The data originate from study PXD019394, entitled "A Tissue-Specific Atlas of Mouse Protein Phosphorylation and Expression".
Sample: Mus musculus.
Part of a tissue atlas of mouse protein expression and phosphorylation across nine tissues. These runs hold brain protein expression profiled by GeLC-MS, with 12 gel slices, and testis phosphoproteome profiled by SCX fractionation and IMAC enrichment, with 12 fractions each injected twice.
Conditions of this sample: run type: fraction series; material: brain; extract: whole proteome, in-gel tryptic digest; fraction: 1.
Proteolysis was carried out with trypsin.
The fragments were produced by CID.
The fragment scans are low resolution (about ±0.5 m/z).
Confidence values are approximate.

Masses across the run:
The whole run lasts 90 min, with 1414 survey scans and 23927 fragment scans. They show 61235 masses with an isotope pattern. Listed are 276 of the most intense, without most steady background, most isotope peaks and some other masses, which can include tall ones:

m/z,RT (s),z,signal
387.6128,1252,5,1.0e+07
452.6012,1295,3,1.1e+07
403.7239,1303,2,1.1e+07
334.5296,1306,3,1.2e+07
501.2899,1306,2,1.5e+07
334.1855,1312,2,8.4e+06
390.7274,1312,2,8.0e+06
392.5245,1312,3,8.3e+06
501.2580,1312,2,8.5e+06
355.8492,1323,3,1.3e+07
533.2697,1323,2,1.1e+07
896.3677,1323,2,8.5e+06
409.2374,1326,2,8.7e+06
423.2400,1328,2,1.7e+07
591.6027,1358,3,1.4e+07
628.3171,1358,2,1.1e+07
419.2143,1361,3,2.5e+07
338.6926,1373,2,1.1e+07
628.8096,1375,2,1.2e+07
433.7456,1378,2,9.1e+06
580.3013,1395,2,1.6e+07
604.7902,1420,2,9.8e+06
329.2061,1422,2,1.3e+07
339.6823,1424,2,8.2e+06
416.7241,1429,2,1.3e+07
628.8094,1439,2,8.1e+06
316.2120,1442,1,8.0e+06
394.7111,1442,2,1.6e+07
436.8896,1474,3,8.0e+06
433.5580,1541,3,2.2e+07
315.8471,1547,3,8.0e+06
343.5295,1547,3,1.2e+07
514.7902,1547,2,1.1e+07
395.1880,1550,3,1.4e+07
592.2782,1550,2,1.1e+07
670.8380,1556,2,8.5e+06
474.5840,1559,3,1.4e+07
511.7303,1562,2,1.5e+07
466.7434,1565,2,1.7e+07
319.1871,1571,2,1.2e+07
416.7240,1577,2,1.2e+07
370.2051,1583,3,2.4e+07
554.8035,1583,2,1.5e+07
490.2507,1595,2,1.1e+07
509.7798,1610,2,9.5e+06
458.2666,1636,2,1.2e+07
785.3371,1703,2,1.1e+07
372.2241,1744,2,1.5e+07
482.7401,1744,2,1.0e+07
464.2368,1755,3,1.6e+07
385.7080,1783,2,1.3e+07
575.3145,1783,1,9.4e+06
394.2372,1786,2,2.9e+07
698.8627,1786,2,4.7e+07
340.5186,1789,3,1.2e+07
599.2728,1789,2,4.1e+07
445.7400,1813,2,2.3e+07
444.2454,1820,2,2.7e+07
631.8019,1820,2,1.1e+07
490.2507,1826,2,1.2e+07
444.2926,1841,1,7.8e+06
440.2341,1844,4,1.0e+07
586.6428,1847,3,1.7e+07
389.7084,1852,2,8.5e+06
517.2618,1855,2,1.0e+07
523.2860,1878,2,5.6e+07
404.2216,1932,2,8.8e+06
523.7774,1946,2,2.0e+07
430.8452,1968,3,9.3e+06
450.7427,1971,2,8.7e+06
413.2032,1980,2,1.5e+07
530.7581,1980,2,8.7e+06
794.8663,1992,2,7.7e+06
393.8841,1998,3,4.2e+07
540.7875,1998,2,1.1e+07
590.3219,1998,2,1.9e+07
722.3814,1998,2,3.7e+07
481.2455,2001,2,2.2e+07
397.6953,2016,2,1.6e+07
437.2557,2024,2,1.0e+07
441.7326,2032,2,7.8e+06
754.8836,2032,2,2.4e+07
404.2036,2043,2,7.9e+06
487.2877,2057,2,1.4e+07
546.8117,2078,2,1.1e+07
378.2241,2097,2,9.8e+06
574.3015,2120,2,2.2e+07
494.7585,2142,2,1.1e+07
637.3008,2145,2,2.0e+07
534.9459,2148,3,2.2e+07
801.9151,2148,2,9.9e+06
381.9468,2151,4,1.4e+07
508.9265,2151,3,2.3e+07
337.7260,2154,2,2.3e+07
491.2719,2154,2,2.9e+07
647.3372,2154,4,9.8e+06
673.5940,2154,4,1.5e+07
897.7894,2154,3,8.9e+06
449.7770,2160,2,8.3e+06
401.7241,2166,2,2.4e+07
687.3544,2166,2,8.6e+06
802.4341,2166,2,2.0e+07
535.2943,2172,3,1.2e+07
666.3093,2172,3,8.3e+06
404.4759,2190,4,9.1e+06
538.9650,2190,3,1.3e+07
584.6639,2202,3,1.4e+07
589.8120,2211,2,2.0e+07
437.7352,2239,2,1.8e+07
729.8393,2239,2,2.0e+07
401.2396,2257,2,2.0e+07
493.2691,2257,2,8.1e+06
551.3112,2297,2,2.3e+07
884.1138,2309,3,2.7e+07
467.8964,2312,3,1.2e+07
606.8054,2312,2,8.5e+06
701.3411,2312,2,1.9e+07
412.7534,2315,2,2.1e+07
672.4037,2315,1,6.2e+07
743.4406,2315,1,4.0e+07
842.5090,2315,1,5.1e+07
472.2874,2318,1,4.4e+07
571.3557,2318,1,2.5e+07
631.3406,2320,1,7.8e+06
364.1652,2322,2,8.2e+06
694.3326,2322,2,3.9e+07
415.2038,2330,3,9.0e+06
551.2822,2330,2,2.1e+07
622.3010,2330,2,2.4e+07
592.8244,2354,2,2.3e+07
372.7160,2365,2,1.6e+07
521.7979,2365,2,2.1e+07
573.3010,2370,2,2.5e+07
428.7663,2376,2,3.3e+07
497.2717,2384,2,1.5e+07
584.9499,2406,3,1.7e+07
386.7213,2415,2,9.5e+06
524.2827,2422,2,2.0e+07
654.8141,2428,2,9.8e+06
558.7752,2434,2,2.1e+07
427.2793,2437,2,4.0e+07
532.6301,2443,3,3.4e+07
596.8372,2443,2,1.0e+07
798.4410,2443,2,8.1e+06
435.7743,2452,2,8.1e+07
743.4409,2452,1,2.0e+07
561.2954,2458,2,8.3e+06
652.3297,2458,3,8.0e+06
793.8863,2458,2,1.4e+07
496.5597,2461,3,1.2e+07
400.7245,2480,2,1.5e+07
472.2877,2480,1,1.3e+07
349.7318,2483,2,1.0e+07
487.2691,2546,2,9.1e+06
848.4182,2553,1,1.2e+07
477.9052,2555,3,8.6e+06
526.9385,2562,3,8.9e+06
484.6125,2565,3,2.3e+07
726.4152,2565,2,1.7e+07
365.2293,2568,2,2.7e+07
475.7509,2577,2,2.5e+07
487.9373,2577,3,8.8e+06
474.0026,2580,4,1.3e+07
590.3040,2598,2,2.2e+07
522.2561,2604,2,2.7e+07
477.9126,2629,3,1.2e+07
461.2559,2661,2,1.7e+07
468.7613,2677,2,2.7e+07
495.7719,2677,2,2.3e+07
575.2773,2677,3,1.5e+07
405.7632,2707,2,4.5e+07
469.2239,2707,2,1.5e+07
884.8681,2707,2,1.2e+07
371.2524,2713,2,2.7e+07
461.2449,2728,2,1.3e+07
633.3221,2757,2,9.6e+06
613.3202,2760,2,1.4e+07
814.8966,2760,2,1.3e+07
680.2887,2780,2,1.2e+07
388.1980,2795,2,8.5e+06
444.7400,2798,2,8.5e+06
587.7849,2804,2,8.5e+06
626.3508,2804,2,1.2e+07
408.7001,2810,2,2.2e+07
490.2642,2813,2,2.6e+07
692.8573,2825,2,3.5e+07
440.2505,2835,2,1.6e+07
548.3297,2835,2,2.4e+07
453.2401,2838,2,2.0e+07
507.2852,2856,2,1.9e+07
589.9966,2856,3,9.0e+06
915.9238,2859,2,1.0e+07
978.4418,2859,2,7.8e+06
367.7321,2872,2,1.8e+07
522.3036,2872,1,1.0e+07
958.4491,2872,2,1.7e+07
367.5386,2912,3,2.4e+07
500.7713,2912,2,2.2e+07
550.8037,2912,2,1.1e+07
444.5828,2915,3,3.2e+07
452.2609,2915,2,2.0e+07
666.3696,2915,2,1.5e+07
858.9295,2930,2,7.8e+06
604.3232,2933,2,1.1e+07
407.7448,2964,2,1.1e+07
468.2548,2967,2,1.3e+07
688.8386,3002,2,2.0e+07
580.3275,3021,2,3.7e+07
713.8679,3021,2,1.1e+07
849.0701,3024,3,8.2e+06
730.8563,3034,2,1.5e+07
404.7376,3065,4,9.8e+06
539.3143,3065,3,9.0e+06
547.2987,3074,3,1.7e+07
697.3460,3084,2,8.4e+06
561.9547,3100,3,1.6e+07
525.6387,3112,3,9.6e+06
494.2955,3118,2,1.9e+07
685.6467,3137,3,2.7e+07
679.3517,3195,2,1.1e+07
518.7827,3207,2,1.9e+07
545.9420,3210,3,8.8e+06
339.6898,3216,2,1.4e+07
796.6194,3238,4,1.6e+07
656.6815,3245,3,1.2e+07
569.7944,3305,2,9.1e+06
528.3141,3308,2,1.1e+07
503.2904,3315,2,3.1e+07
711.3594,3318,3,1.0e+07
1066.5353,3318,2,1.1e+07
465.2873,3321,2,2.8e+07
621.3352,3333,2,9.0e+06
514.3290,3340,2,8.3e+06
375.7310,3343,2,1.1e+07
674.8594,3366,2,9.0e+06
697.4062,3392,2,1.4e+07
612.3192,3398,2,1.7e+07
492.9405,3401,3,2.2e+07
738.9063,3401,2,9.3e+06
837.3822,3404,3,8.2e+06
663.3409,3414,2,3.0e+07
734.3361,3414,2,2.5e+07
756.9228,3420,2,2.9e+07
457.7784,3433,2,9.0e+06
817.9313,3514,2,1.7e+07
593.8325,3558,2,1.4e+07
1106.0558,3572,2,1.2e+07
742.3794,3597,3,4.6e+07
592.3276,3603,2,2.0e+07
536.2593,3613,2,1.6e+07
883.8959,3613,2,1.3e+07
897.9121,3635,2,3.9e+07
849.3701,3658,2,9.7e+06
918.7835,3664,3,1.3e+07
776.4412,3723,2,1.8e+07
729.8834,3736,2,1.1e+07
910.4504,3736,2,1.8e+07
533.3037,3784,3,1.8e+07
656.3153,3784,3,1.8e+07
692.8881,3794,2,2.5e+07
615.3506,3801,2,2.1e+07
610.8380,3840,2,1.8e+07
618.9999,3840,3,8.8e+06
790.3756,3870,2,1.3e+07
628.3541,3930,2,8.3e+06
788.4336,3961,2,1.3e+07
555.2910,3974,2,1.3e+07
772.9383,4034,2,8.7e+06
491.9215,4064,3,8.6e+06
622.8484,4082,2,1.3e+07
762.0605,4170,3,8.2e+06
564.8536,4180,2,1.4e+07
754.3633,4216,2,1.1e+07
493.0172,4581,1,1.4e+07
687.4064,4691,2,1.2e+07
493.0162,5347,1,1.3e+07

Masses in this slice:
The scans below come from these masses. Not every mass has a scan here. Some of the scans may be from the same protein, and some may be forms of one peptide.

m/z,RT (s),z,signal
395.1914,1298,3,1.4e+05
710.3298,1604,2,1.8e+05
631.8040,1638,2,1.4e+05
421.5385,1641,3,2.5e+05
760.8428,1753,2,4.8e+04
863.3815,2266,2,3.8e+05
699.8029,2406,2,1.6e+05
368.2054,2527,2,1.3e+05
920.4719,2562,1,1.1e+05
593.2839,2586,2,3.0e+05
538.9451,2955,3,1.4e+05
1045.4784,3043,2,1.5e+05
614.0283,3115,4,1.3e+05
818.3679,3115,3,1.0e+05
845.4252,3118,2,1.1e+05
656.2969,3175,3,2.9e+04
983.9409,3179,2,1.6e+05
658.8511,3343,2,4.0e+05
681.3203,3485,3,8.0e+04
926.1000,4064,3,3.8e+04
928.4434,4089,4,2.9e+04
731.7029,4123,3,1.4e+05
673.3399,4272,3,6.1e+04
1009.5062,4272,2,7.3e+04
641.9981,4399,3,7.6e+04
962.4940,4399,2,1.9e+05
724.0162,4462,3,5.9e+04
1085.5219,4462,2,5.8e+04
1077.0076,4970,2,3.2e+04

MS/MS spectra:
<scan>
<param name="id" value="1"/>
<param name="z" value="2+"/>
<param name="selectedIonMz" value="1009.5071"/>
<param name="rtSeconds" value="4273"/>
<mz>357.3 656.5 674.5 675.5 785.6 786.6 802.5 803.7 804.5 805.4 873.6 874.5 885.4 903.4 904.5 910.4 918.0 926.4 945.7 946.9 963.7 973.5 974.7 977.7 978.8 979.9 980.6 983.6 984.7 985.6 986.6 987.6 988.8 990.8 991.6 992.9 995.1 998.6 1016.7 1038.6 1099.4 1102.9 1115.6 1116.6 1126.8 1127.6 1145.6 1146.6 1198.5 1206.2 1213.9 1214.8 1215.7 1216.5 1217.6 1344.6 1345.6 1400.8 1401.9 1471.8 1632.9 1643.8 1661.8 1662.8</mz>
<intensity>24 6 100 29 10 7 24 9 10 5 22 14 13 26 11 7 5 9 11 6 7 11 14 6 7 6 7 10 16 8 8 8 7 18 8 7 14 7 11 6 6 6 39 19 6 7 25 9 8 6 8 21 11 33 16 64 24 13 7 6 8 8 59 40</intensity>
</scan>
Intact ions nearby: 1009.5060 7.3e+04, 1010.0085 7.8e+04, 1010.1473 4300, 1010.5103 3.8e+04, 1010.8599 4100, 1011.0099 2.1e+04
Assigned peaks:
m/z 674.5: y6
m/z 1344.6: b12
m/z 1661.8: b15
m/z 1662.8: b15 iso1
m/z 1115.6: y10
m/z 1216.5: b11
m/z 675.5: y6 iso1
m/z 903.4: b8
m/z 1145.6: b10
m/z 1345.6: b12 iso1
m/z 802.5: y7
m/z 357.3: y3
m/z 873.6: y8
m/z 1214.8: y11
m/z 1116.6: y10 iso1
m/z 1217.6: b11 iso1
m/z 874.5: y8 iso1
m/z 885.4: b8-H2O
m/z 1400.8: y12
m/z 904.5: b8 iso1
m/z 1016.7: b9
m/z 1215.7: y11 iso1
m/z 804.5: b7
m/z 785.6: y7-NH3
m/z 1146.6: b10 iso1
m/z 803.7: y7 iso1
m/z 1643.8: b15-H2O
m/z 1198.5: b11-H2O
m/z 1401.9: y12 iso1
m/z 998.6: b9-H2O
m/z 1127.6: b10-H2O
m/z 786.6: y7-NH3 iso1
m/z 656.5: y6-H2O
m/z 1471.8: y13
m/z 805.4: b7 iso1
Ranked matches: {"DALSC[Carbamidomethyl]AWVIEAQPGYPIK": "99%"}
From: CUB and Sushi multiple domains 2 (Csmd2, V9GX34)

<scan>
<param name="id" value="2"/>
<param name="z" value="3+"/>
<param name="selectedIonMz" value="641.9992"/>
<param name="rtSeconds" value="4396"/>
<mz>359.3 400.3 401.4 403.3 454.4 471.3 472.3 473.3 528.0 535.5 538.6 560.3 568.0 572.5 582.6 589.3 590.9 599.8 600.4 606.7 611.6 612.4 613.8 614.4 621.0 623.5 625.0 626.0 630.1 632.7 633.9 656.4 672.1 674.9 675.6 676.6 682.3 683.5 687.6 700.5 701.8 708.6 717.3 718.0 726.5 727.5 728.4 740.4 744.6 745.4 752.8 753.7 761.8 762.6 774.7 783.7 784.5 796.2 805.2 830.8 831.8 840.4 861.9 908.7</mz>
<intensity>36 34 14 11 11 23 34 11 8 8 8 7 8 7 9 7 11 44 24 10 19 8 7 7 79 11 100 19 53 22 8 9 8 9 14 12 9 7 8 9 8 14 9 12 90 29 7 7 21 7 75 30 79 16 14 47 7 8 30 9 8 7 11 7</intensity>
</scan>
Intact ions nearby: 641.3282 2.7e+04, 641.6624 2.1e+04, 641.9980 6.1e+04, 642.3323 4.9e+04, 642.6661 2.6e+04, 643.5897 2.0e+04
Assigned peaks:
m/z 726.5: b7
m/z 761.8: y14++
m/z 783.7: b15++
m/z 599.8: y11++
m/z 359.3: y3
m/z 472.3: y4
m/z 805.2: y15++
m/z 727.5: b7 iso1
m/z 600.4: y5
m/z 744.6: y7
m/z 403.3: b4
m/z 861.9: y16++
m/z 590.9: b11++ or y11-H2O++
m/z 473.3: y4 iso1
m/z 454.4: y8++ or y4-H2O
m/z 656.4: y12++
m/z 687.6: y6
m/z 528.0: y9++
m/z 745.4: y7 iso1
Ranked matches: {"DSLSPLIGSFYGSQLPSR": "99%"}
From: CUB and Sushi multiple domains 2 (Csmd2, V9GX34)

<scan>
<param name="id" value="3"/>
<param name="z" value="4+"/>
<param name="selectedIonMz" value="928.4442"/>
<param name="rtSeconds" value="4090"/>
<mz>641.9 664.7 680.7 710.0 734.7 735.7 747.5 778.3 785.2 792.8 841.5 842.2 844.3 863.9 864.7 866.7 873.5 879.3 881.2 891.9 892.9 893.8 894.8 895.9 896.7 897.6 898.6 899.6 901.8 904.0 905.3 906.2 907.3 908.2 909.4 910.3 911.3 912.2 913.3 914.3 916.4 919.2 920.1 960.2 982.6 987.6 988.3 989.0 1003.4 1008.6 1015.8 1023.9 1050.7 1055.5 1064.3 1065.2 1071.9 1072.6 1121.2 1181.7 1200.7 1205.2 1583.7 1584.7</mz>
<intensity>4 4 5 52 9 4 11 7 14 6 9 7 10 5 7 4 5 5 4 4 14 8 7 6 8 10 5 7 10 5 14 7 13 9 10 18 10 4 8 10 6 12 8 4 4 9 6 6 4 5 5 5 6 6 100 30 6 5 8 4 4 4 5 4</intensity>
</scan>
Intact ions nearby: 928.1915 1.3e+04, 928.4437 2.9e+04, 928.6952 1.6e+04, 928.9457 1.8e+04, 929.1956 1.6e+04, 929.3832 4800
Assigned peaks:
m/z 1064.3: y19++
m/z 710.0: y19+++
m/z 892.9: y23+++
m/z 905.3: a10 or y16++
m/z 785.2: y14++
m/z 747.5: b8 or y20+++
m/z 734.7: y13++
m/z 841.5: y15++
m/z 916.4: b10-NH3
m/z 1583.7: b15
m/z 1584.7: b15 iso1
m/z 1181.7: b12
m/z 1200.7: y21++
Ranked matches: {"GAGYNVGQSVTFEC[Carbamidomethyl]LPGYQLTGQPVLTC[Carbamidomethyl]QHGTNR picked at isotope +1": "55%", "GAGYNVGQSVTFEC[Carbamidomethyl]LPGYQLTGQPVLTC[Carbamidomethyl]QHGTN[Deamidated]R": "15%"}
From: CUB and Sushi multiple domains 2 (Csmd2, V9GX34), if the peptide is right

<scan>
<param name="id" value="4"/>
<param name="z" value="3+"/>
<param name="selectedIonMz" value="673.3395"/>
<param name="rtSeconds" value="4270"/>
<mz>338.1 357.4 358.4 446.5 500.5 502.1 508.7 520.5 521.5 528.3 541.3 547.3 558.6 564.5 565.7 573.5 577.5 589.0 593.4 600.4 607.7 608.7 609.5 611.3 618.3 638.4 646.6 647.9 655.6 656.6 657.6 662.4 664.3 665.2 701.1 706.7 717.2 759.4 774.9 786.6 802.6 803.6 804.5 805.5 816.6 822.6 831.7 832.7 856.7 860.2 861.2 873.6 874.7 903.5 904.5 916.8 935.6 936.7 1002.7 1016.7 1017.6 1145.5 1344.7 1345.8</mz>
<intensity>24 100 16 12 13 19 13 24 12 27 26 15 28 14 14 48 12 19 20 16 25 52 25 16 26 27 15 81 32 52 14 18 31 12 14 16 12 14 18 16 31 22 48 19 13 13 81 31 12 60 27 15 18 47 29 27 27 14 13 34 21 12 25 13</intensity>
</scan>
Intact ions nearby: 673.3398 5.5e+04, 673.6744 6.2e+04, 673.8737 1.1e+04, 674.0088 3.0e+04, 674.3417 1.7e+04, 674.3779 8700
The same neutral mass as scan 1, at another charge and at about the same time. The peaks in common include that scan's b7, b8, b9, b12, y3, y7 and y8.
Assigned peaks:
m/z 357.4: y3
m/z 831.7: b15++
m/z 860.2: y15++
m/z 656.6: y6-H2O
m/z 608.7: b11++
m/z 804.5: b7
m/z 573.5: b10++
m/z 903.5: b8
m/z 1016.7: b9
m/z 802.6: y7
m/z 904.5: b8 iso1
m/z 558.6: y10++
m/z 916.8: y16++
m/z 618.3: b6
m/z 1344.7: b12
m/z 520.5: y4
m/z 1017.6: b9 iso1
m/z 805.5: b7 iso1
m/z 502.1: y9++
m/z 358.4: y3 iso1
m/z 873.6: y8
m/z 547.3: b5
m/z 701.1: y12++
m/z 657.6: y6-H2O iso1
m/z 564.5: b10-H2O++
m/z 1345.8: b12 iso1
m/z 822.6: b15-H2O++
m/z 1002.7: y9
m/z 816.6: y14++
m/z 577.5: y5
Ranked matches: {"DALSC[Carbamidomethyl]AWVIEAQPGYPIK": "99%"}
From: CUB and Sushi multiple domains 2 (Csmd2, V9GX34)

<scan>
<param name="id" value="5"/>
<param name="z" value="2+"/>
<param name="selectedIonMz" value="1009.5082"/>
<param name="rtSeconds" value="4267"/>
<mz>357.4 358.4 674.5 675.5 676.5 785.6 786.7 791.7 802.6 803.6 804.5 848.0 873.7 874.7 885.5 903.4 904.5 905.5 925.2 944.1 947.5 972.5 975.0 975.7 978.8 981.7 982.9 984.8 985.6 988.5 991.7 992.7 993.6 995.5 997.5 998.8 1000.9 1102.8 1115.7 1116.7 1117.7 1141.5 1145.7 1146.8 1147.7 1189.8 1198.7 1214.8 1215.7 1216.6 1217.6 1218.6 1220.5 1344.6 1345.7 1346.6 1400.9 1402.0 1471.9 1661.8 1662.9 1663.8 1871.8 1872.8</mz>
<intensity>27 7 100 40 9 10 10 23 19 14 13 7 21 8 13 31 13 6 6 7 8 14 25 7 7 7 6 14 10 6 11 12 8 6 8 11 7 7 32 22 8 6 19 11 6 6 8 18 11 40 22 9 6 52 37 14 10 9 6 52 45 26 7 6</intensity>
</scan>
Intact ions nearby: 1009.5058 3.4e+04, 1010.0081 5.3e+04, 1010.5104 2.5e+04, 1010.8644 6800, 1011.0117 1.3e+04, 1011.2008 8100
The same precursor as scan 1 and at about the same time. Recurring here: that scan's y3, y6, y7, y8, y10, y11, y12 and y13.
Assigned peaks:
m/z 674.5: y6
m/z 1661.8: b15
m/z 1344.6: b12
m/z 1662.9: b15 iso1
m/z 1216.6: b11
m/z 675.5: y6 iso1
m/z 1345.7: b12 iso1
m/z 1115.7: y10
m/z 903.4: b8
m/z 357.4: y3
m/z 1217.6: b11 iso1
m/z 1116.7: y10 iso1
m/z 873.7: y8
m/z 802.6: y7
m/z 1145.7: b10
m/z 1214.8: y11
m/z 904.5: b8 iso1
m/z 804.5: b7
m/z 885.5: b8-H2O
m/z 1215.7: y11 iso1
m/z 1146.8: b10 iso1
m/z 785.6: y7-NH3
m/z 1400.9: y12
m/z 1402.0: y12 iso1
m/z 874.7: y8 iso1
m/z 1198.7: b11-H2O
m/z 358.4: y3 iso1
m/z 1471.9: y13
Ranked matches: {"DALSC[Carbamidomethyl]AWVIEAQPGYPIK": "99%"}
From: CUB and Sushi multiple domains 2 (Csmd2, V9GX34)

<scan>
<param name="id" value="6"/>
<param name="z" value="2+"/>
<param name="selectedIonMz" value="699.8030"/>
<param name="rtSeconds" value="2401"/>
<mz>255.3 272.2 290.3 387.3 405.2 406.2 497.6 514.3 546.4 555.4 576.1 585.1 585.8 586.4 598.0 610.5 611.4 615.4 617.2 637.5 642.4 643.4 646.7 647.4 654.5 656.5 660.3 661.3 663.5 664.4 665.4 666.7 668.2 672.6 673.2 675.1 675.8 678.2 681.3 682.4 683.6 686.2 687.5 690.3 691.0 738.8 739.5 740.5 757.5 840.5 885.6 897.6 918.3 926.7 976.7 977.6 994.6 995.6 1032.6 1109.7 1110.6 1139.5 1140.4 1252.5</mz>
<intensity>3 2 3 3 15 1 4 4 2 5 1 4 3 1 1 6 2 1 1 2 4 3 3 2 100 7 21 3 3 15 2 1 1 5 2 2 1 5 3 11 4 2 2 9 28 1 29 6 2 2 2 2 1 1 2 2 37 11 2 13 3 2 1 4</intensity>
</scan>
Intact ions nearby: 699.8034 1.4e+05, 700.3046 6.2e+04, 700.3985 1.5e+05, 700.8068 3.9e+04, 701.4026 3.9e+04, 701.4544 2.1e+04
Assigned peaks:
m/z 994.6: y9
m/z 739.5: y6
m/z 691.0: p-H2O++
m/z 660.3: b6
m/z 405.2: b3
m/z 1109.7: y10
m/z 995.6: y9 iso1
m/z 740.5: y6 iso1
m/z 555.4: y10++
m/z 1252.5: b11
m/z 514.3: y4
m/z 387.3: b3-H2O
m/z 661.3: b6 iso1
m/z 1110.6: y10 iso1
m/z 290.3: b2
m/z 976.7: y9-H2O
m/z 757.5: b7
m/z 897.6: y8
m/z 406.2: b3 iso1
Ranked matches: {"C[Carbamidomethyl]EDPGTPQFGYK": "99%"}
From: CUB and Sushi multiple domains 2 (Csmd2, V9GX34)

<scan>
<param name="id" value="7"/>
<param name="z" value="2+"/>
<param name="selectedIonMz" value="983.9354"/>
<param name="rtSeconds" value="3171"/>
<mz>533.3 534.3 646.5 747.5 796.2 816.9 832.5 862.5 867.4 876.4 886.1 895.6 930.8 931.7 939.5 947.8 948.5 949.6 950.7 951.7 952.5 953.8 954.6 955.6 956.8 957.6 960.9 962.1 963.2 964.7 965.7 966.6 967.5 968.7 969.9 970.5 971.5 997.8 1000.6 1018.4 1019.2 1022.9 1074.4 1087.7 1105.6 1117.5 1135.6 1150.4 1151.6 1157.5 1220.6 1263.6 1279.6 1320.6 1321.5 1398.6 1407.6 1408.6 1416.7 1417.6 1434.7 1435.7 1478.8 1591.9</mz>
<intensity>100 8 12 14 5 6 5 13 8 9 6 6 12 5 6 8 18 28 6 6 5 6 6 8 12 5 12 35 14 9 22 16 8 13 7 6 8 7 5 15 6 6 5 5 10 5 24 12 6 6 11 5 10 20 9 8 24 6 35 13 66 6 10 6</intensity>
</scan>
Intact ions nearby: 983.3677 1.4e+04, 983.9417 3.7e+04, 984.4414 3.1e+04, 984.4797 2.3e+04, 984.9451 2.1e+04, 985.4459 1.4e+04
Assigned peaks:
m/z 533.3: y4
m/z 1434.7: b13
m/z 1416.7: b13-H2O
m/z 949.6: y8
m/z 1135.6: y9
m/z 1407.6: y12
m/z 1320.6: y11
m/z 1018.4: b9
m/z 747.5: y6
m/z 1417.6: b13-H2O iso1
m/z 862.5: y7
m/z 646.5: y5
m/z 1220.6: b11
m/z 1105.6: b10
m/z 1478.8: y13
m/z 876.4: y15++
m/z 534.3: y4 iso1
m/z 1408.6: y12 iso1
m/z 950.7: y8 iso1
m/z 1435.7: b13 iso1
m/z 1591.9: y14
m/z 1087.7: b10-H2O
m/z 1263.6: y10
m/z 1000.6: b9-H2O
m/z 1117.5: y9-H2O
m/z 832.5: b8
Ranked matches: {"SQC[Carbamidomethyl]LASGQWSDTLPTC[Carbamidomethyl]R": "90%"}
From: CUB and Sushi multiple domains 2 (Csmd2, V9GX34)

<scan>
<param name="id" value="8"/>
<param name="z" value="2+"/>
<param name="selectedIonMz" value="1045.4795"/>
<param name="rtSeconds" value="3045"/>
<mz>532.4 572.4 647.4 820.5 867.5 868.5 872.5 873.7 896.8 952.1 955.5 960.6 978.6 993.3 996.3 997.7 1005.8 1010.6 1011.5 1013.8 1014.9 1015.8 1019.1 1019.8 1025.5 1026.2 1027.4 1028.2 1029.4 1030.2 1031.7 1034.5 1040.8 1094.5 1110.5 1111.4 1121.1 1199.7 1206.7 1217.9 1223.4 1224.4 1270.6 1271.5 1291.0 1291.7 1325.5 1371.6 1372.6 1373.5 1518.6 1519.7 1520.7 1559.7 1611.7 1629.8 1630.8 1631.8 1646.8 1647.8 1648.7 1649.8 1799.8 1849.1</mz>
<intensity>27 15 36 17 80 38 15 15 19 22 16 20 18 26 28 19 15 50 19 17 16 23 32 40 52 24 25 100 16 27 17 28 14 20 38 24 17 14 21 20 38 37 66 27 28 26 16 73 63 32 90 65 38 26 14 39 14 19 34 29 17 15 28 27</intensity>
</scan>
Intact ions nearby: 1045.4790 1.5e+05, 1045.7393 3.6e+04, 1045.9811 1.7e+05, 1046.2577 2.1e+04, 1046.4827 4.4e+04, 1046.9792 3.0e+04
Assigned peaks:
m/z 1518.6: y13
m/z 867.5: y8
m/z 1371.6: y12
m/z 1270.6: y11
m/z 1519.7: y13 iso1
m/z 1372.6: y12 iso1
m/z 1629.8: y14-NH3
m/z 868.5: y8 iso1
m/z 1110.5: y10
m/z 647.4: y6
m/z 1646.8: y14
m/z 1647.8: y14 iso1
m/z 1799.8: b16
m/z 1271.5: y11 iso1
m/z 532.4: y5
m/z 1111.4: y10 iso1
m/z 960.6: y17++
m/z 1094.5: b10
m/z 820.5: b8
m/z 572.4: b6
m/z 1630.8: y14-NH3 iso1
Ranked matches: {"LGSSVQFTC[Carbamidomethyl]NEGYDLQGSK": "99%"}
From: CUB and Sushi multiple domains 2 (Csmd2, V9GX34)

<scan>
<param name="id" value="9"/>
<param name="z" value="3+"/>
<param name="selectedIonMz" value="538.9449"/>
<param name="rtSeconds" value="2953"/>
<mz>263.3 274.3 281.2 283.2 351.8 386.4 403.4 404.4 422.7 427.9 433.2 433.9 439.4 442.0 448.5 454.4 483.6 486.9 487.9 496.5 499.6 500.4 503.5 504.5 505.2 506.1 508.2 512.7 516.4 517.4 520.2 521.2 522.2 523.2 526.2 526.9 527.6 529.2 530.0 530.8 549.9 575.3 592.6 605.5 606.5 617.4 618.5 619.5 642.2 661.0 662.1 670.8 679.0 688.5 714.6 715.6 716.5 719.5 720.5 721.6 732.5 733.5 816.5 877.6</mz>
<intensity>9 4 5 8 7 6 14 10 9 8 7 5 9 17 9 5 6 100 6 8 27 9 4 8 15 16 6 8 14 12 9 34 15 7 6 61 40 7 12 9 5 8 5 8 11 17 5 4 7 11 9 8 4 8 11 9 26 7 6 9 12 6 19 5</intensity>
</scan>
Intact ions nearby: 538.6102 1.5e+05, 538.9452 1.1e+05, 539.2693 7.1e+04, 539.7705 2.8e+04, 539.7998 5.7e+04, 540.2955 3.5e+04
Assigned peaks:
m/z 499.6: b8++
m/z 617.4: y5
m/z 442.0: b7++
m/z 506.1: b4
m/z 505.2: y8++
m/z 403.4: y3
m/z 516.4: y4
m/z 732.5: y6
m/z 606.5: b10++
m/z 448.5: y7++
m/z 670.8: b11++
m/z 605.5: b5
m/z 719.5: b6
m/z 733.5: y6 iso1
m/z 618.5: y5 iso1
m/z 549.9: b9++
m/z 274.3: y2
Ranked matches: {"FKTEVNYDTLEVR picked at isotope +1": "99%"}
From: CUB and Sushi multiple domains 2 (Csmd2, V9GX34)

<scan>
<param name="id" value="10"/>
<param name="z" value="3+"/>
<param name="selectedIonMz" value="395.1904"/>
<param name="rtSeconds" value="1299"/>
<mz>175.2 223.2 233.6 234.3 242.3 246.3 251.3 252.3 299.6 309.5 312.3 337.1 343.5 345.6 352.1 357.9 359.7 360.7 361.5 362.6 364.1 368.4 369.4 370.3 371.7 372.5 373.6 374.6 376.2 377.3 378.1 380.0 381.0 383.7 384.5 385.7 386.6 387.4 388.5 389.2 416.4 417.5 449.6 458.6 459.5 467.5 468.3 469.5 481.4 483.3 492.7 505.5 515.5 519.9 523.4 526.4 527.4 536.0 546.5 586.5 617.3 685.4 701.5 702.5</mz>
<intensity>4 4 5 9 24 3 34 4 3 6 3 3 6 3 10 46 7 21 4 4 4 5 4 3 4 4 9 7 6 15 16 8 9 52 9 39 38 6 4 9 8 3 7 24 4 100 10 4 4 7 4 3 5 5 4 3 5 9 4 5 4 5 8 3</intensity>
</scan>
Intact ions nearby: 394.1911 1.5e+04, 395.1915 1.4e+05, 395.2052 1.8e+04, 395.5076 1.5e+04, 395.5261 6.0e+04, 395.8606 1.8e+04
Assigned peaks:
m/z 467.5: y8++
m/z 357.9: y9+++
m/z 251.3: b2
m/z 242.3: y4++
m/z 458.6: y8-H2O++
m/z 536.0: y9++
m/z 701.5: b6
m/z 380.0: b7++
m/z 483.3: y4
m/z 586.5: b5
m/z 685.4: y6
m/z 175.2: y1
m/z 312.3: y2
m/z 702.5: b6 iso1
Ranked matches: {"LHFTSDGNHR": "99%"}
From: CUB and Sushi multiple domains 2 (Csmd2, V9GX34)

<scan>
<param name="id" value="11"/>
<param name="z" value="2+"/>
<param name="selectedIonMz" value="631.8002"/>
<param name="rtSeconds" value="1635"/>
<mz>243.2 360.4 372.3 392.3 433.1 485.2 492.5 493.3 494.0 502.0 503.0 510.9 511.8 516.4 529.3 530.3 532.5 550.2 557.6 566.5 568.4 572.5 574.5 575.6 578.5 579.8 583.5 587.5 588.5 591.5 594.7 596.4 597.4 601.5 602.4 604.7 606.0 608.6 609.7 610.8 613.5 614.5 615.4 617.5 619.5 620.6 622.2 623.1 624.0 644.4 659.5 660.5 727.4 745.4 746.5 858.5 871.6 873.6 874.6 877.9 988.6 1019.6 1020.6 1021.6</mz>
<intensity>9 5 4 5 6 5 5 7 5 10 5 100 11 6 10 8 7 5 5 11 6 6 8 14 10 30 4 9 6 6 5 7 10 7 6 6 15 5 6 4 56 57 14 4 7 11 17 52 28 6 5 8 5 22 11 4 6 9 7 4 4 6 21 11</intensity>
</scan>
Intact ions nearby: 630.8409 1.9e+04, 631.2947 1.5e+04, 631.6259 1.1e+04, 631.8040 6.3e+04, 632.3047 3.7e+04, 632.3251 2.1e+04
Assigned peaks:
m/z 510.9: y9++
m/z 623.1: p-H2O++
m/z 745.4: y7
m/z 1020.6: y9
m/z 575.6: y10++
m/z 566.5: y10-H2O++
m/z 746.5: y7 iso1
m/z 1021.6: y9 iso1
m/z 502.0: y9-H2O++
m/z 529.3: y5
m/z 243.2: b2
m/z 873.6: y8
m/z 644.4: y6
m/z 871.6: b7
m/z 727.4: y7-H2O
m/z 392.3: y4
m/z 372.3: b3-H2O
Ranked matches: {"LEFQTDHSTGK": "90%"}
From: CUB and Sushi multiple domains 2 (Csmd2, V9GX34)

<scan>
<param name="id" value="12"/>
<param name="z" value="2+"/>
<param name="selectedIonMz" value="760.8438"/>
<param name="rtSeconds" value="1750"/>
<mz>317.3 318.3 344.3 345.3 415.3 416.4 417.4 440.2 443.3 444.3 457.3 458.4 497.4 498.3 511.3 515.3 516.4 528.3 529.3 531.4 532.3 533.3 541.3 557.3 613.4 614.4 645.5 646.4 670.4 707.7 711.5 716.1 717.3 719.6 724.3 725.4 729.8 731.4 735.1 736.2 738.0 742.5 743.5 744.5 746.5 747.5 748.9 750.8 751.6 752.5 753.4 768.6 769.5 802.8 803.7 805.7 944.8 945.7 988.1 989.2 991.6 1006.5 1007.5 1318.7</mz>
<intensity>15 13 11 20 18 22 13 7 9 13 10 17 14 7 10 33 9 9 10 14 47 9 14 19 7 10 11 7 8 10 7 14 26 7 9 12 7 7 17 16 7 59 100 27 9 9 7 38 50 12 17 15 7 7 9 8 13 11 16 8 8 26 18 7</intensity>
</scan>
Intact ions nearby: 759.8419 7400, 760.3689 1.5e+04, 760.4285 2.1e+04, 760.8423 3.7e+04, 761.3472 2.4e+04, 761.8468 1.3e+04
Assigned peaks:
m/z 751.6: p-H2O++
m/z 515.3: y5
m/z 1006.5: b9
m/z 1007.5: b9 iso1
m/z 753.4: b6
m/z 768.6: y8
m/z 497.4: y5-H2O
m/z 541.3: b4
m/z 725.4: a6
m/z 614.4: y6
m/z 516.4: y5 iso1
m/z 769.5: y8 iso1
Ranked matches: {"HNEC[Carbamidomethyl]PDPGVPVN[Deamidated]GK": "30%"}
From: CUB and Sushi multiple domains 2 (Csmd2, V9GX34), if the peptide is right

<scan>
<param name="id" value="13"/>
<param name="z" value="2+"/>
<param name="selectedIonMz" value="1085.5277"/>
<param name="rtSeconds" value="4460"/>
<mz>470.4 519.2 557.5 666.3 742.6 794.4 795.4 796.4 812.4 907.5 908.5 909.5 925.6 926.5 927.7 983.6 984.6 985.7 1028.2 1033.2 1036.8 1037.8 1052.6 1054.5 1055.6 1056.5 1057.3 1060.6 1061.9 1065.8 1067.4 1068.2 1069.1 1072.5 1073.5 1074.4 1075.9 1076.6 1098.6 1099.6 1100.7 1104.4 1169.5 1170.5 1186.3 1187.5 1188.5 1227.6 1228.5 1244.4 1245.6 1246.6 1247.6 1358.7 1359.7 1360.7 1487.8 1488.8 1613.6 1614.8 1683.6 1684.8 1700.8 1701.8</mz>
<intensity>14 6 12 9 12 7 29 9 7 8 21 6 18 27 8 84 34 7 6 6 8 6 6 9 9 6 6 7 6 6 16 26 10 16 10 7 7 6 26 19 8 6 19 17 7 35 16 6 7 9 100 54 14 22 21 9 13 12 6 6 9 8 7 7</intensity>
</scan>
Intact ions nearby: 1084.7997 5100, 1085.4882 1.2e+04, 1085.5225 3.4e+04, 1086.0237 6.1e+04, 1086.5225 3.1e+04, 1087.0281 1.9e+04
Assigned peaks:
m/z 1245.6: y12
m/z 983.6: y10
m/z 1246.6: y12 iso1
m/z 1187.5: b9
m/z 984.6: y10 iso1
m/z 795.4: b6-NH3
m/z 926.5: y9
m/z 1098.6: y11
m/z 1358.7: y13
m/z 908.5: b7-NH3 or y9-H2O
m/z 1359.7: y13 iso1
m/z 1099.6: y11 iso1
m/z 1169.5: b9-H2O
m/z 925.6: b7
m/z 1072.5: b8
m/z 1188.5: b9 iso1
m/z 470.4: y4
m/z 1487.8: y14
m/z 742.6: y7
m/z 1488.8: y14 iso1
m/z 557.5: y5
m/z 1073.5: b8 iso1
m/z 1054.5: b8-H2O
m/z 1683.6: b15-NH3
m/z 796.4: b6-NH3 iso1
m/z 1244.4: b10
m/z 666.3: b5-NH3
m/z 907.5: b7-H2O
m/z 927.7: y9 iso1
m/z 1684.8: b15-NH3 iso1
m/z 794.4: b6-H2O
m/z 1701.8: b15 iso1
m/z 812.4: b6
m/z 1228.5: y12-NH3
m/z 1700.8: b15
m/z 1613.6: b14
m/z 519.2: b4-NH3
m/z 1076.6: p-H2O++
Ranked matches: {"QYDEFEIFDGPSGQSPLLK": "90%"}
From: CUB and Sushi multiple domains 2 (Csmd2, V9GX34)

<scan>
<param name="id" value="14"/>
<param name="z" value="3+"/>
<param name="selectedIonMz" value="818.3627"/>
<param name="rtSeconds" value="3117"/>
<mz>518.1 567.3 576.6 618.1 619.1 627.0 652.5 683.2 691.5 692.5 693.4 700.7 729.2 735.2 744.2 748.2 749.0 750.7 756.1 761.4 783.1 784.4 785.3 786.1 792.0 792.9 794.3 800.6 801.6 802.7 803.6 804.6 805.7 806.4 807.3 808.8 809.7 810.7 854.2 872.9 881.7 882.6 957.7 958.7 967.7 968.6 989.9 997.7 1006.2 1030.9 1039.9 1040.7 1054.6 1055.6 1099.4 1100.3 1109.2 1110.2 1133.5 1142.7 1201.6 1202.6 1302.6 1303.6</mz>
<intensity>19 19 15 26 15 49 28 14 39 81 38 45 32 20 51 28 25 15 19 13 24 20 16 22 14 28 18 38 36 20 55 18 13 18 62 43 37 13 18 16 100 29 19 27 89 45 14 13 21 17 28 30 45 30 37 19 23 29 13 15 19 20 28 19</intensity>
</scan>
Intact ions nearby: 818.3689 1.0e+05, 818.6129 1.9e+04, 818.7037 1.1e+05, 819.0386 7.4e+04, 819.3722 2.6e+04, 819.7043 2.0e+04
Assigned peaks:
m/z 881.7: b17++
m/z 967.7: y8
m/z 692.5: y6
m/z 807.3: y7
m/z 744.2: b15++
m/z 627.0: b13++
m/z 1054.6: y9
m/z 968.6: y8 iso1
m/z 700.7: b14++
m/z 691.5: b14-H2O++
m/z 693.4: y6 iso1
m/z 1055.6: y9 iso1
m/z 1302.6: y11
m/z 958.7: b19++
m/z 1109.2: y21++
m/z 1303.6: y11 iso1
m/z 1201.6: y10
m/z 576.6: b12++
Ranked matches: {"VHDGGHFAGSSVTFSC[Carbamidomethyl]DPGYSLR": "90%"}
From: CUB and Sushi multiple domains 2 (Csmd2, V9GX34)

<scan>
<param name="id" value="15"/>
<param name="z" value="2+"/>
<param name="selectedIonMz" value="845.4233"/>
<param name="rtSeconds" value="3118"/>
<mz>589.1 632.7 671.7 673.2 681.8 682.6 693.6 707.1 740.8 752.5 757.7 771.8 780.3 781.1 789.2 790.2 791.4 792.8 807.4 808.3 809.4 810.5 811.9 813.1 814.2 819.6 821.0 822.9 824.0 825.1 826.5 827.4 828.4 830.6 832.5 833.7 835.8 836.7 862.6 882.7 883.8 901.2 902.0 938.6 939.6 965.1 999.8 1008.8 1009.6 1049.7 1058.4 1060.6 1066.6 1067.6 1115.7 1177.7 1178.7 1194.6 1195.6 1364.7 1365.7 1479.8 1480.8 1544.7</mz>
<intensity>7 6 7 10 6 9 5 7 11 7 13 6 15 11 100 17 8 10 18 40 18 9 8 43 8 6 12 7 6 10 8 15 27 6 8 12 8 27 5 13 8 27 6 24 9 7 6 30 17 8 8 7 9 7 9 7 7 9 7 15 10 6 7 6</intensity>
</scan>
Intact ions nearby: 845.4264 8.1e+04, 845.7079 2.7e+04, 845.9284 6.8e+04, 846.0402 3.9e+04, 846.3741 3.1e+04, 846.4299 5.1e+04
Assigned peaks:
m/z 789.2: y15++
m/z 836.7: p-H2O++
m/z 938.6: y9
m/z 1364.7: y13
m/z 1365.7: y13 iso1
m/z 939.6: y9 iso1
m/z 1194.6: y11
m/z 1066.6: y10
m/z 791.4: b8-H2O
m/z 1195.6: y11 iso1
m/z 752.5: b7
m/z 1067.6: y10 iso1
m/z 1177.7: y11-NH3
m/z 1480.8: y14 iso1
m/z 1479.8: y14
m/z 693.6: y6
Ranked matches: {"LPN[Deamidated]GIQQGSTFNLGDK": "75%", "LPNGIQQ[Deamidated]GSTFNLGDK": "10%", "LPNGIQ[Deamidated]QGSTFNLGDK": "10%"}
From: CUB and Sushi multiple domains 2 (Csmd2, V9GX34)

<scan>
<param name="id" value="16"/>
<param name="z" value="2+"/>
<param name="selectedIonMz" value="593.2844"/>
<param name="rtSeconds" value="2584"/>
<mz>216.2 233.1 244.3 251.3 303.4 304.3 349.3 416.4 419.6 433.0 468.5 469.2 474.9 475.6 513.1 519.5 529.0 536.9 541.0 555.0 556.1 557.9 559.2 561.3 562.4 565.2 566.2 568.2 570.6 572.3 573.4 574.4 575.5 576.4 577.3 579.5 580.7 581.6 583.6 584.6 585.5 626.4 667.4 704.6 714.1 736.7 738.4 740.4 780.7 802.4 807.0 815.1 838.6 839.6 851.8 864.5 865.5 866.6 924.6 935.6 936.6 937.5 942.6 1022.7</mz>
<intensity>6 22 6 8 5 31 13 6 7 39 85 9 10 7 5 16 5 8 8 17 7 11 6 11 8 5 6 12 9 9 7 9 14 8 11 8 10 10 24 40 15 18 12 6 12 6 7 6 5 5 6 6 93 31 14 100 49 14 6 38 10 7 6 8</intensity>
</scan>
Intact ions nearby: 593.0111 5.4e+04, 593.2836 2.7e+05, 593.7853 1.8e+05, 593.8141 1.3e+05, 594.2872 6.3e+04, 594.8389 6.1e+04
Assigned peaks:
m/z 864.5: y7
m/z 468.5: y8++
m/z 865.5: y7 iso1
m/z 584.6: p-H2O++
m/z 433.0: y7++
m/z 935.6: y8
m/z 304.3: b3-H2O
m/z 233.1: b2-H2O
m/z 936.6: y8 iso1
m/z 251.3: b2
m/z 244.3: y2
m/z 924.6: b8-H2O
m/z 942.6: b8
Ranked matches: {"YSAPYC[Carbamidomethyl]SLPK": "98%"}
From: CUB and Sushi multiple domains 2 (Csmd2, V9GX34)

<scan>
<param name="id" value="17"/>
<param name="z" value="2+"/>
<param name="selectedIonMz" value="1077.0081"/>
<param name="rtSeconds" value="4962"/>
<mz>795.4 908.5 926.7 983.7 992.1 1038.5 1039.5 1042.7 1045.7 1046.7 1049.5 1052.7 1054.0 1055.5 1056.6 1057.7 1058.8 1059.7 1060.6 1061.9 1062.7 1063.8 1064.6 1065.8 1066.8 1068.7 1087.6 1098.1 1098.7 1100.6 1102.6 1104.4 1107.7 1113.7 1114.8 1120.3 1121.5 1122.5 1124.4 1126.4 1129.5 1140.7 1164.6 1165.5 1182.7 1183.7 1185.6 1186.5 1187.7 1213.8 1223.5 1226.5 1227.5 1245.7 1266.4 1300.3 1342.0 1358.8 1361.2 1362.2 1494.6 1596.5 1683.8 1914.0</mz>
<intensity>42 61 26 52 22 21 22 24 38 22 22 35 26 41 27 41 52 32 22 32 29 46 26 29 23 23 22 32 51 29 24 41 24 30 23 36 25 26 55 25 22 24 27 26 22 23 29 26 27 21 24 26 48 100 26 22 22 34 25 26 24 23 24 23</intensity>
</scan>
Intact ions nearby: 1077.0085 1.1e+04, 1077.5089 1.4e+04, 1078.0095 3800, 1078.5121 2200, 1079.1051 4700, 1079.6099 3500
Compared with scan 13, this peptide measures about 17.04 Da lighter. Shared peaks include scan 13's y9, y10, y11, y12 and y13. Moved by the same mass: scan 13's b6 to 795.4, b7 to 908.5, b8 to 1055.5, b10 to 1227.5, b15 to 1683.8.
Assigned peaks:
m/z 1245.7: y12
m/z 908.5: b7
m/z 983.7: y10
m/z 1098.7: y11
m/z 1227.5: b10
m/z 795.4: b6
m/z 1055.5: b8
m/z 1358.8: y13
m/z 1056.6: b8 iso1
m/z 926.7: y9
m/z 1683.8: b15
m/z 1038.5: b8-NH3
Ranked matches: {"[Gln->pyro-Glu]-QYDEFEIFDGPSGQSPLLK": "90%"}
From: CUB and Sushi multiple domains 2 (Csmd2, V9GX34)

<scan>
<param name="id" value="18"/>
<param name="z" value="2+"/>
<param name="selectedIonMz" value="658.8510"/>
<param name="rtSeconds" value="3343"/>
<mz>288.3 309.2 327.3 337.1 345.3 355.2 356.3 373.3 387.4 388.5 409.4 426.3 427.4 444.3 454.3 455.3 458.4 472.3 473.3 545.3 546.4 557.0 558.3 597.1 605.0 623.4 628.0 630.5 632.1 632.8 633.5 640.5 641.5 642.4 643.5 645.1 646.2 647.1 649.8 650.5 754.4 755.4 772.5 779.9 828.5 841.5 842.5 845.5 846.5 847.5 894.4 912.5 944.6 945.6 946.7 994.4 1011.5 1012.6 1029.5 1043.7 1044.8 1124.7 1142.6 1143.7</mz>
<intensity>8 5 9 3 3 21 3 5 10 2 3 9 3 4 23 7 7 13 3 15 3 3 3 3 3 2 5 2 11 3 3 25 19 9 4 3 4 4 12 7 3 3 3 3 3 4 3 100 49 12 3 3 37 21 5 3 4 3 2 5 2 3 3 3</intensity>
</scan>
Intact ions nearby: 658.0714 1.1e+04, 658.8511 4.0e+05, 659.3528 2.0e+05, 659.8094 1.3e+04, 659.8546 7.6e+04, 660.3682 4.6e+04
Assigned peaks:
m/z 845.5: y7
m/z 846.5: y7 iso1
m/z 944.6: y8
m/z 454.3: b5-H2O
m/z 945.6: y8 iso1
m/z 355.2: b4-H2O
m/z 545.3: y5
m/z 472.3: b5
m/z 649.8: p-H2O++
m/z 387.4: y3
m/z 288.3: y2
m/z 458.4: y4
m/z 373.3: b4
m/z 1043.7: y9
m/z 1011.5: b10-H2O
m/z 841.5: b8-H2O
m/z 444.3: a5
m/z 356.3: b4-H2O iso1
m/z 1142.6: b11
m/z 546.4: y5 iso1
m/z 473.3: b5 iso1
m/z 755.4: b7-NH3
m/z 1124.7: b11-H2O
m/z 828.5: y7-NH3
m/z 754.4: b7-H2O
m/z 345.3: a4
m/z 772.5: b7
m/z 912.5: b9-H2O
m/z 1044.8: y9 iso1
m/z 1029.5: b10
m/z 388.5: y3 iso1
Ranked matches: {"EGSVVWNSAVLR": "99%"}
From: CUB and Sushi multiple domains 2 (Csmd2, V9GX34)

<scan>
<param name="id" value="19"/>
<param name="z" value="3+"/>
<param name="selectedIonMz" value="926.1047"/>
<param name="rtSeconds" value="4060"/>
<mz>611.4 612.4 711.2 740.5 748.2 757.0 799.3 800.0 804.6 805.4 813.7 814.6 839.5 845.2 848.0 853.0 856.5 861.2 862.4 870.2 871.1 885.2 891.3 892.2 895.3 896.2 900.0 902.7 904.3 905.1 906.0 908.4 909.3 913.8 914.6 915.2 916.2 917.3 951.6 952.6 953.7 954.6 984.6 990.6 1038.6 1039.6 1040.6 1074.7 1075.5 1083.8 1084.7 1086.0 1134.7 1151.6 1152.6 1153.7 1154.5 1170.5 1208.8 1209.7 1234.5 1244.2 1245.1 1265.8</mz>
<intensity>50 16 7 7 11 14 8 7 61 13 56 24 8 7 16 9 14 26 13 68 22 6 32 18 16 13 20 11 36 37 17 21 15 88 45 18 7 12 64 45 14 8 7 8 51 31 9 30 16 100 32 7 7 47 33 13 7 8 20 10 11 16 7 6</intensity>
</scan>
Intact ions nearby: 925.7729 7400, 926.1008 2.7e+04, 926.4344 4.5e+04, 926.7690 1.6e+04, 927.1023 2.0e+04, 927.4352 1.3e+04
Assigned peaks:
m/z 1083.8: b21++
m/z 913.8: b18++
m/z 870.2: b17++
m/z 951.6: y8
m/z 813.7: b16++
m/z 1038.6: y9
m/z 611.4: y5
m/z 1151.6: y10 or b23-H2O++
m/z 952.6: y8 iso1
m/z 1039.6: y9 iso1
m/z 1074.7: b21-H2O++
m/z 861.2: b17-H2O++
m/z 1208.8: y23++
m/z 612.4: y5 iso1
m/z 1244.2: y24++
m/z 757.0: b15++
m/z 1170.5: b11
m/z 990.6: b20++
Ranked matches: {"C[Carbamidomethyl]EAPC[Carbamidomethyl]GGHLTSPSGTILSPGWPGFYK": "90%"}
From: CUB and Sushi multiple domains 2 (Csmd2, V9GX34)

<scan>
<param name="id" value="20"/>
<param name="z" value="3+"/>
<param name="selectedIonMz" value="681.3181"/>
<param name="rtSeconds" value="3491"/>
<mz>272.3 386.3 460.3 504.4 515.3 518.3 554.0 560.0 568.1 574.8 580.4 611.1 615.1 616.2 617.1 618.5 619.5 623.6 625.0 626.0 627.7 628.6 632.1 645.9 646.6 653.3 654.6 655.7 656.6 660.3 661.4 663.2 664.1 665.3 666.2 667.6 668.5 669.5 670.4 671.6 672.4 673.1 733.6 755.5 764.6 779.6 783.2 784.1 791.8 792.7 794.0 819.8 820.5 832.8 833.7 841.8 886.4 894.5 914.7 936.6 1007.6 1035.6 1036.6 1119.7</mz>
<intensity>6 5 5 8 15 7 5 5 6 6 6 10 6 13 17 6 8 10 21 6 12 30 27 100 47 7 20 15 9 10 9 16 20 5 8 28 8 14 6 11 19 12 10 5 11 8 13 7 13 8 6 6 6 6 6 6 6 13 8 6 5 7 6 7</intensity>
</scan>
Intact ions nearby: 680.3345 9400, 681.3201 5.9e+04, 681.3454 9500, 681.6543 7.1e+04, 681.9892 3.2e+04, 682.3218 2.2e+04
Assigned peaks:
m/z 515.3: y4
m/z 616.2: y5
m/z 791.8: y14++
m/z 894.5: y7
m/z 627.7: y10++
m/z 764.6: b15++
m/z 623.6: b13-H2O++
m/z 779.6: y6
m/z 504.4: y8++
m/z 1035.6: b11
m/z 518.3: b11++
m/z 936.6: b10
m/z 272.3: y2
m/z 574.8: b12++
m/z 1036.6: b11 iso1
m/z 386.3: y3
m/z 1007.6: y8
m/z 460.3: b5
m/z 755.5: b15-H2O++
m/z 554.0: y9++
Ranked matches: {"SDASVSNAGFVIDYTENPR": "99%"}
From: CUB and Sushi multiple domains 2 (Csmd2, V9GX34)

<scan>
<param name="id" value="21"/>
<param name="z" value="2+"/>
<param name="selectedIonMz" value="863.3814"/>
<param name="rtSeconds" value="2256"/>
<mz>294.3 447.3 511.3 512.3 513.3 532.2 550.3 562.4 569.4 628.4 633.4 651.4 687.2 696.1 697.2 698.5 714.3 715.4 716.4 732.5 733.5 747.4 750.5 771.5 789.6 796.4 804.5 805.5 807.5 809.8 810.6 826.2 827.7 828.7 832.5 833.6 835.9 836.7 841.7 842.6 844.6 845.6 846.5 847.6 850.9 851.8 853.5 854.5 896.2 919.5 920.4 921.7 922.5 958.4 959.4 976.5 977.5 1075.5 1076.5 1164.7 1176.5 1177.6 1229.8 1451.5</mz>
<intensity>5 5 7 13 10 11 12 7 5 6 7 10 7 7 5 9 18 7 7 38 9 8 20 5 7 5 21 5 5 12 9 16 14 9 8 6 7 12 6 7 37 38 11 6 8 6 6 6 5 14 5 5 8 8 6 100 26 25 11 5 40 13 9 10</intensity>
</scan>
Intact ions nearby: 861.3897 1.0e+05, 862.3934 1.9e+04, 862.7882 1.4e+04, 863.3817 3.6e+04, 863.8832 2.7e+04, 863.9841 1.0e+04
Assigned peaks:
m/z 976.5: y10
m/z 1176.5: y12
m/z 732.5: b7-H2O
m/z 977.5: y10 iso1
m/z 1075.5: y11
m/z 804.5: y8
m/z 750.5: b7
m/z 826.2: y16-H2O++
m/z 919.5: y9
m/z 1177.6: y12 iso1
m/z 550.3: b5
m/z 532.2: b5-H2O
m/z 1076.5: y11 iso1
m/z 651.4: b6
m/z 733.5: b7-H2O iso1
m/z 747.4: y7
m/z 958.4: y10-H2O
m/z 922.5: b9
m/z 789.6: b8-H2O
m/z 696.1: y14++
m/z 562.4: y5
m/z 633.4: b6-H2O
m/z 854.5: p-H2O++
m/z 807.5: b8
m/z 447.3: y4
m/z 805.5: y8 iso1
m/z 920.4: y9 iso1
m/z 1164.7: b12
Ranked matches: {"GYDTLTVGDGGQDGDQK": "99%"}
From: CUB and Sushi multiple domains 2 (Csmd2, V9GX34)

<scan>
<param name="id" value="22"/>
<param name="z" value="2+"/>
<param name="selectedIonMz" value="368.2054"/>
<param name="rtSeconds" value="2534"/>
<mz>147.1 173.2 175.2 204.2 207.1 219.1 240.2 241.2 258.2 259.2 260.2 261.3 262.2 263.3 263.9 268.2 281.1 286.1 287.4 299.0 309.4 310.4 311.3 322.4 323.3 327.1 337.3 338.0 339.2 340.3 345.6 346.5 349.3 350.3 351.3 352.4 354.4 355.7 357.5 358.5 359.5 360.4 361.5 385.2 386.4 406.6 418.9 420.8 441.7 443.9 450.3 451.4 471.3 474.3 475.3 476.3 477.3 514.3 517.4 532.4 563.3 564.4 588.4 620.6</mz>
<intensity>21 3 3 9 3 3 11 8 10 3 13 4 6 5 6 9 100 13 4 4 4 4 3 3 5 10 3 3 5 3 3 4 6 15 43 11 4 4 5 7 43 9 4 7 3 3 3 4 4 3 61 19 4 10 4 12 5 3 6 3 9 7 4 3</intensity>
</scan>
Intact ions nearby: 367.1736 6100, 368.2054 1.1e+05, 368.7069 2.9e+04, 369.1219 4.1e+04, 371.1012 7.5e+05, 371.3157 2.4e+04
Assigned peaks:
m/z 450.3: y4
m/z 359.5: p-H2O++
m/z 351.3: y3
m/z 147.1: y1
m/z 451.4: y4 iso1
m/z 286.1: b3
m/z 352.4: y3 iso1
m/z 258.2: a3
m/z 268.2: b3-H2O
m/z 563.3: y5
m/z 204.2: y2
m/z 385.2: b4
m/z 514.3: b5-H2O
Ranked matches: {"N[Deamidated]GIVFGK": "99%"}
From: CUB and Sushi multiple domains 2 (Csmd2, V9GX34)

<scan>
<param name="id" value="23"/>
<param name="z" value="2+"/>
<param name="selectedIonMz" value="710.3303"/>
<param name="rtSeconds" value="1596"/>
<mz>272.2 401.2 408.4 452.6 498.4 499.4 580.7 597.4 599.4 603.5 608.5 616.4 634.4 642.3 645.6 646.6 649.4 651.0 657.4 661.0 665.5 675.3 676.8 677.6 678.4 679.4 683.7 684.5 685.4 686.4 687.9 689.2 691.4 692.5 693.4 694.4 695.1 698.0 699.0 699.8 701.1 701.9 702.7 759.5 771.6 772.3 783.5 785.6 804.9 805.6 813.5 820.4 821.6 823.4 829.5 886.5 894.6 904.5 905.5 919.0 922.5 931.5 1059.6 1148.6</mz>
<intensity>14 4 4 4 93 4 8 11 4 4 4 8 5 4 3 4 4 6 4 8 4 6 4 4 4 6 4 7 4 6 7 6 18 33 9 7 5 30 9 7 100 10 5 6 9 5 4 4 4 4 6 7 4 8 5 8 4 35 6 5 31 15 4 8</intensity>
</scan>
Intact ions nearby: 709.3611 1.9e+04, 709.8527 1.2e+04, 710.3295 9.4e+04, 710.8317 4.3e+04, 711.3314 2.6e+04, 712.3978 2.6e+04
Assigned peaks:
m/z 701.1: p-H2O++
m/z 498.4: y4
m/z 904.5: b9-H2O
m/z 922.5: b9
m/z 931.5: y8
m/z 272.2: y2
m/z 597.4: y5
m/z 771.6: y7
m/z 823.4: b8
m/z 1148.6: b11
m/z 616.4: y11++
m/z 684.5: y6
m/z 1059.6: y9
m/z 499.4: y4 iso1
m/z 685.4: y6 iso1
m/z 649.4: b6
Ranked matches: {"TSATQC[Carbamidomethyl]SSVPEPR": "99%"}
From: CUB and Sushi multiple domains 2 (Csmd2, V9GX34)

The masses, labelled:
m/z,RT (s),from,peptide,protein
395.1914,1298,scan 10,LHFTSDGNHR,Csmd2
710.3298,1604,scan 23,TSATQC[Carbamidomethyl]SSVPEPR,Csmd2
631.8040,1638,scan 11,LEFQTDHSTGK,Csmd2
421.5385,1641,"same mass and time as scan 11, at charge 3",LEFQTDHSTGK,Csmd2
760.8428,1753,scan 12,HNEC[Carbamidomethyl]PDPGVPVN[Deamidated]GK (only a guess),"Csmd2, if the peptide is right"
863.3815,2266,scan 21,GYDTLTVGDGGQDGDQK,Csmd2
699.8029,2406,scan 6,C[Carbamidomethyl]EDPGTPQFGYK,Csmd2
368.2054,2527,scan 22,N[Deamidated]GIVFGK,Csmd2
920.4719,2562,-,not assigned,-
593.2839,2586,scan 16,YSAPYC[Carbamidomethyl]SLPK,Csmd2
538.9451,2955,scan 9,FKTEVNYDTLEVR picked at isotope +1,Csmd2
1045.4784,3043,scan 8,LGSSVQFTC[Carbamidomethyl]NEGYDLQGSK,Csmd2
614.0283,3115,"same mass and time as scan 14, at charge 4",VHDGGHFAGSSVTFSC[Carbamidomethyl]DPGYSLR,Csmd2
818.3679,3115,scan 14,VHDGGHFAGSSVTFSC[Carbamidomethyl]DPGYSLR,Csmd2
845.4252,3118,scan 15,LPN[Deamidated]GIQQGSTFNLGDK (site uncertain),Csmd2
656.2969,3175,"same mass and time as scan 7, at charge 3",SQC[Carbamidomethyl]LASGQWSDTLPTC[Carbamidomethyl]R,Csmd2
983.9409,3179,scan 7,SQC[Carbamidomethyl]LASGQWSDTLPTC[Carbamidomethyl]R,Csmd2
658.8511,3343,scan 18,EGSVVWNSAVLR,Csmd2
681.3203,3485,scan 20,SDASVSNAGFVIDYTENPR,Csmd2
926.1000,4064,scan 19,C[Carbamidomethyl]EAPC[Carbamidomethyl]GGHLTSPSGTILSPGWPGFYK,Csmd2
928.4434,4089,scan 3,GAGYNVGQSVTFEC[Carbamidomethyl]LPGYQLTGQPVLTC[Carbamidomethyl]QHGTNR picked at isotope +1 (uncertain),"Csmd2, if the peptide is right"
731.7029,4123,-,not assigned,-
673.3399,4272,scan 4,DALSC[Carbamidomethyl]AWVIEAQPGYPIK,Csmd2
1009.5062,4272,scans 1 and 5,DALSC[Carbamidomethyl]AWVIEAQPGYPIK,Csmd2
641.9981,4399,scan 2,DSLSPLIGSFYGSQLPSR,Csmd2
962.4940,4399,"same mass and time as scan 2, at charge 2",DSLSPLIGSFYGSQLPSR,Csmd2
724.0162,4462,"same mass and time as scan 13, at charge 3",QYDEFEIFDGPSGQSPLLK,Csmd2
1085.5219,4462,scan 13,QYDEFEIFDGPSGQSPLLK,Csmd2
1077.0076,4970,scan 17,[Gln->pyro-Glu]-QYDEFEIFDGPSGQSPLLK,Csmd2

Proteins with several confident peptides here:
- Scans 1, 2, 4, 5, 6, 7, 8, 9, 10, 11, 13, 14, 15, 16, 17, 18, 19, 20, 21, 22 and 23: 18 peptides of CUB and Sushi multiple domains 2 (Csmd2, V9GX34). These scans cover residues 190-205, 331-340, 406-424, 501-517, 711-721, 781-836, 842-854, 1256-1290, 1551-1568, 1582-1600, 1775-1787, 2410-2428, 2466-2475, 2542-2548 and 2815-2831 of its 3611 residues. Scans 3 and 12 may belong here too.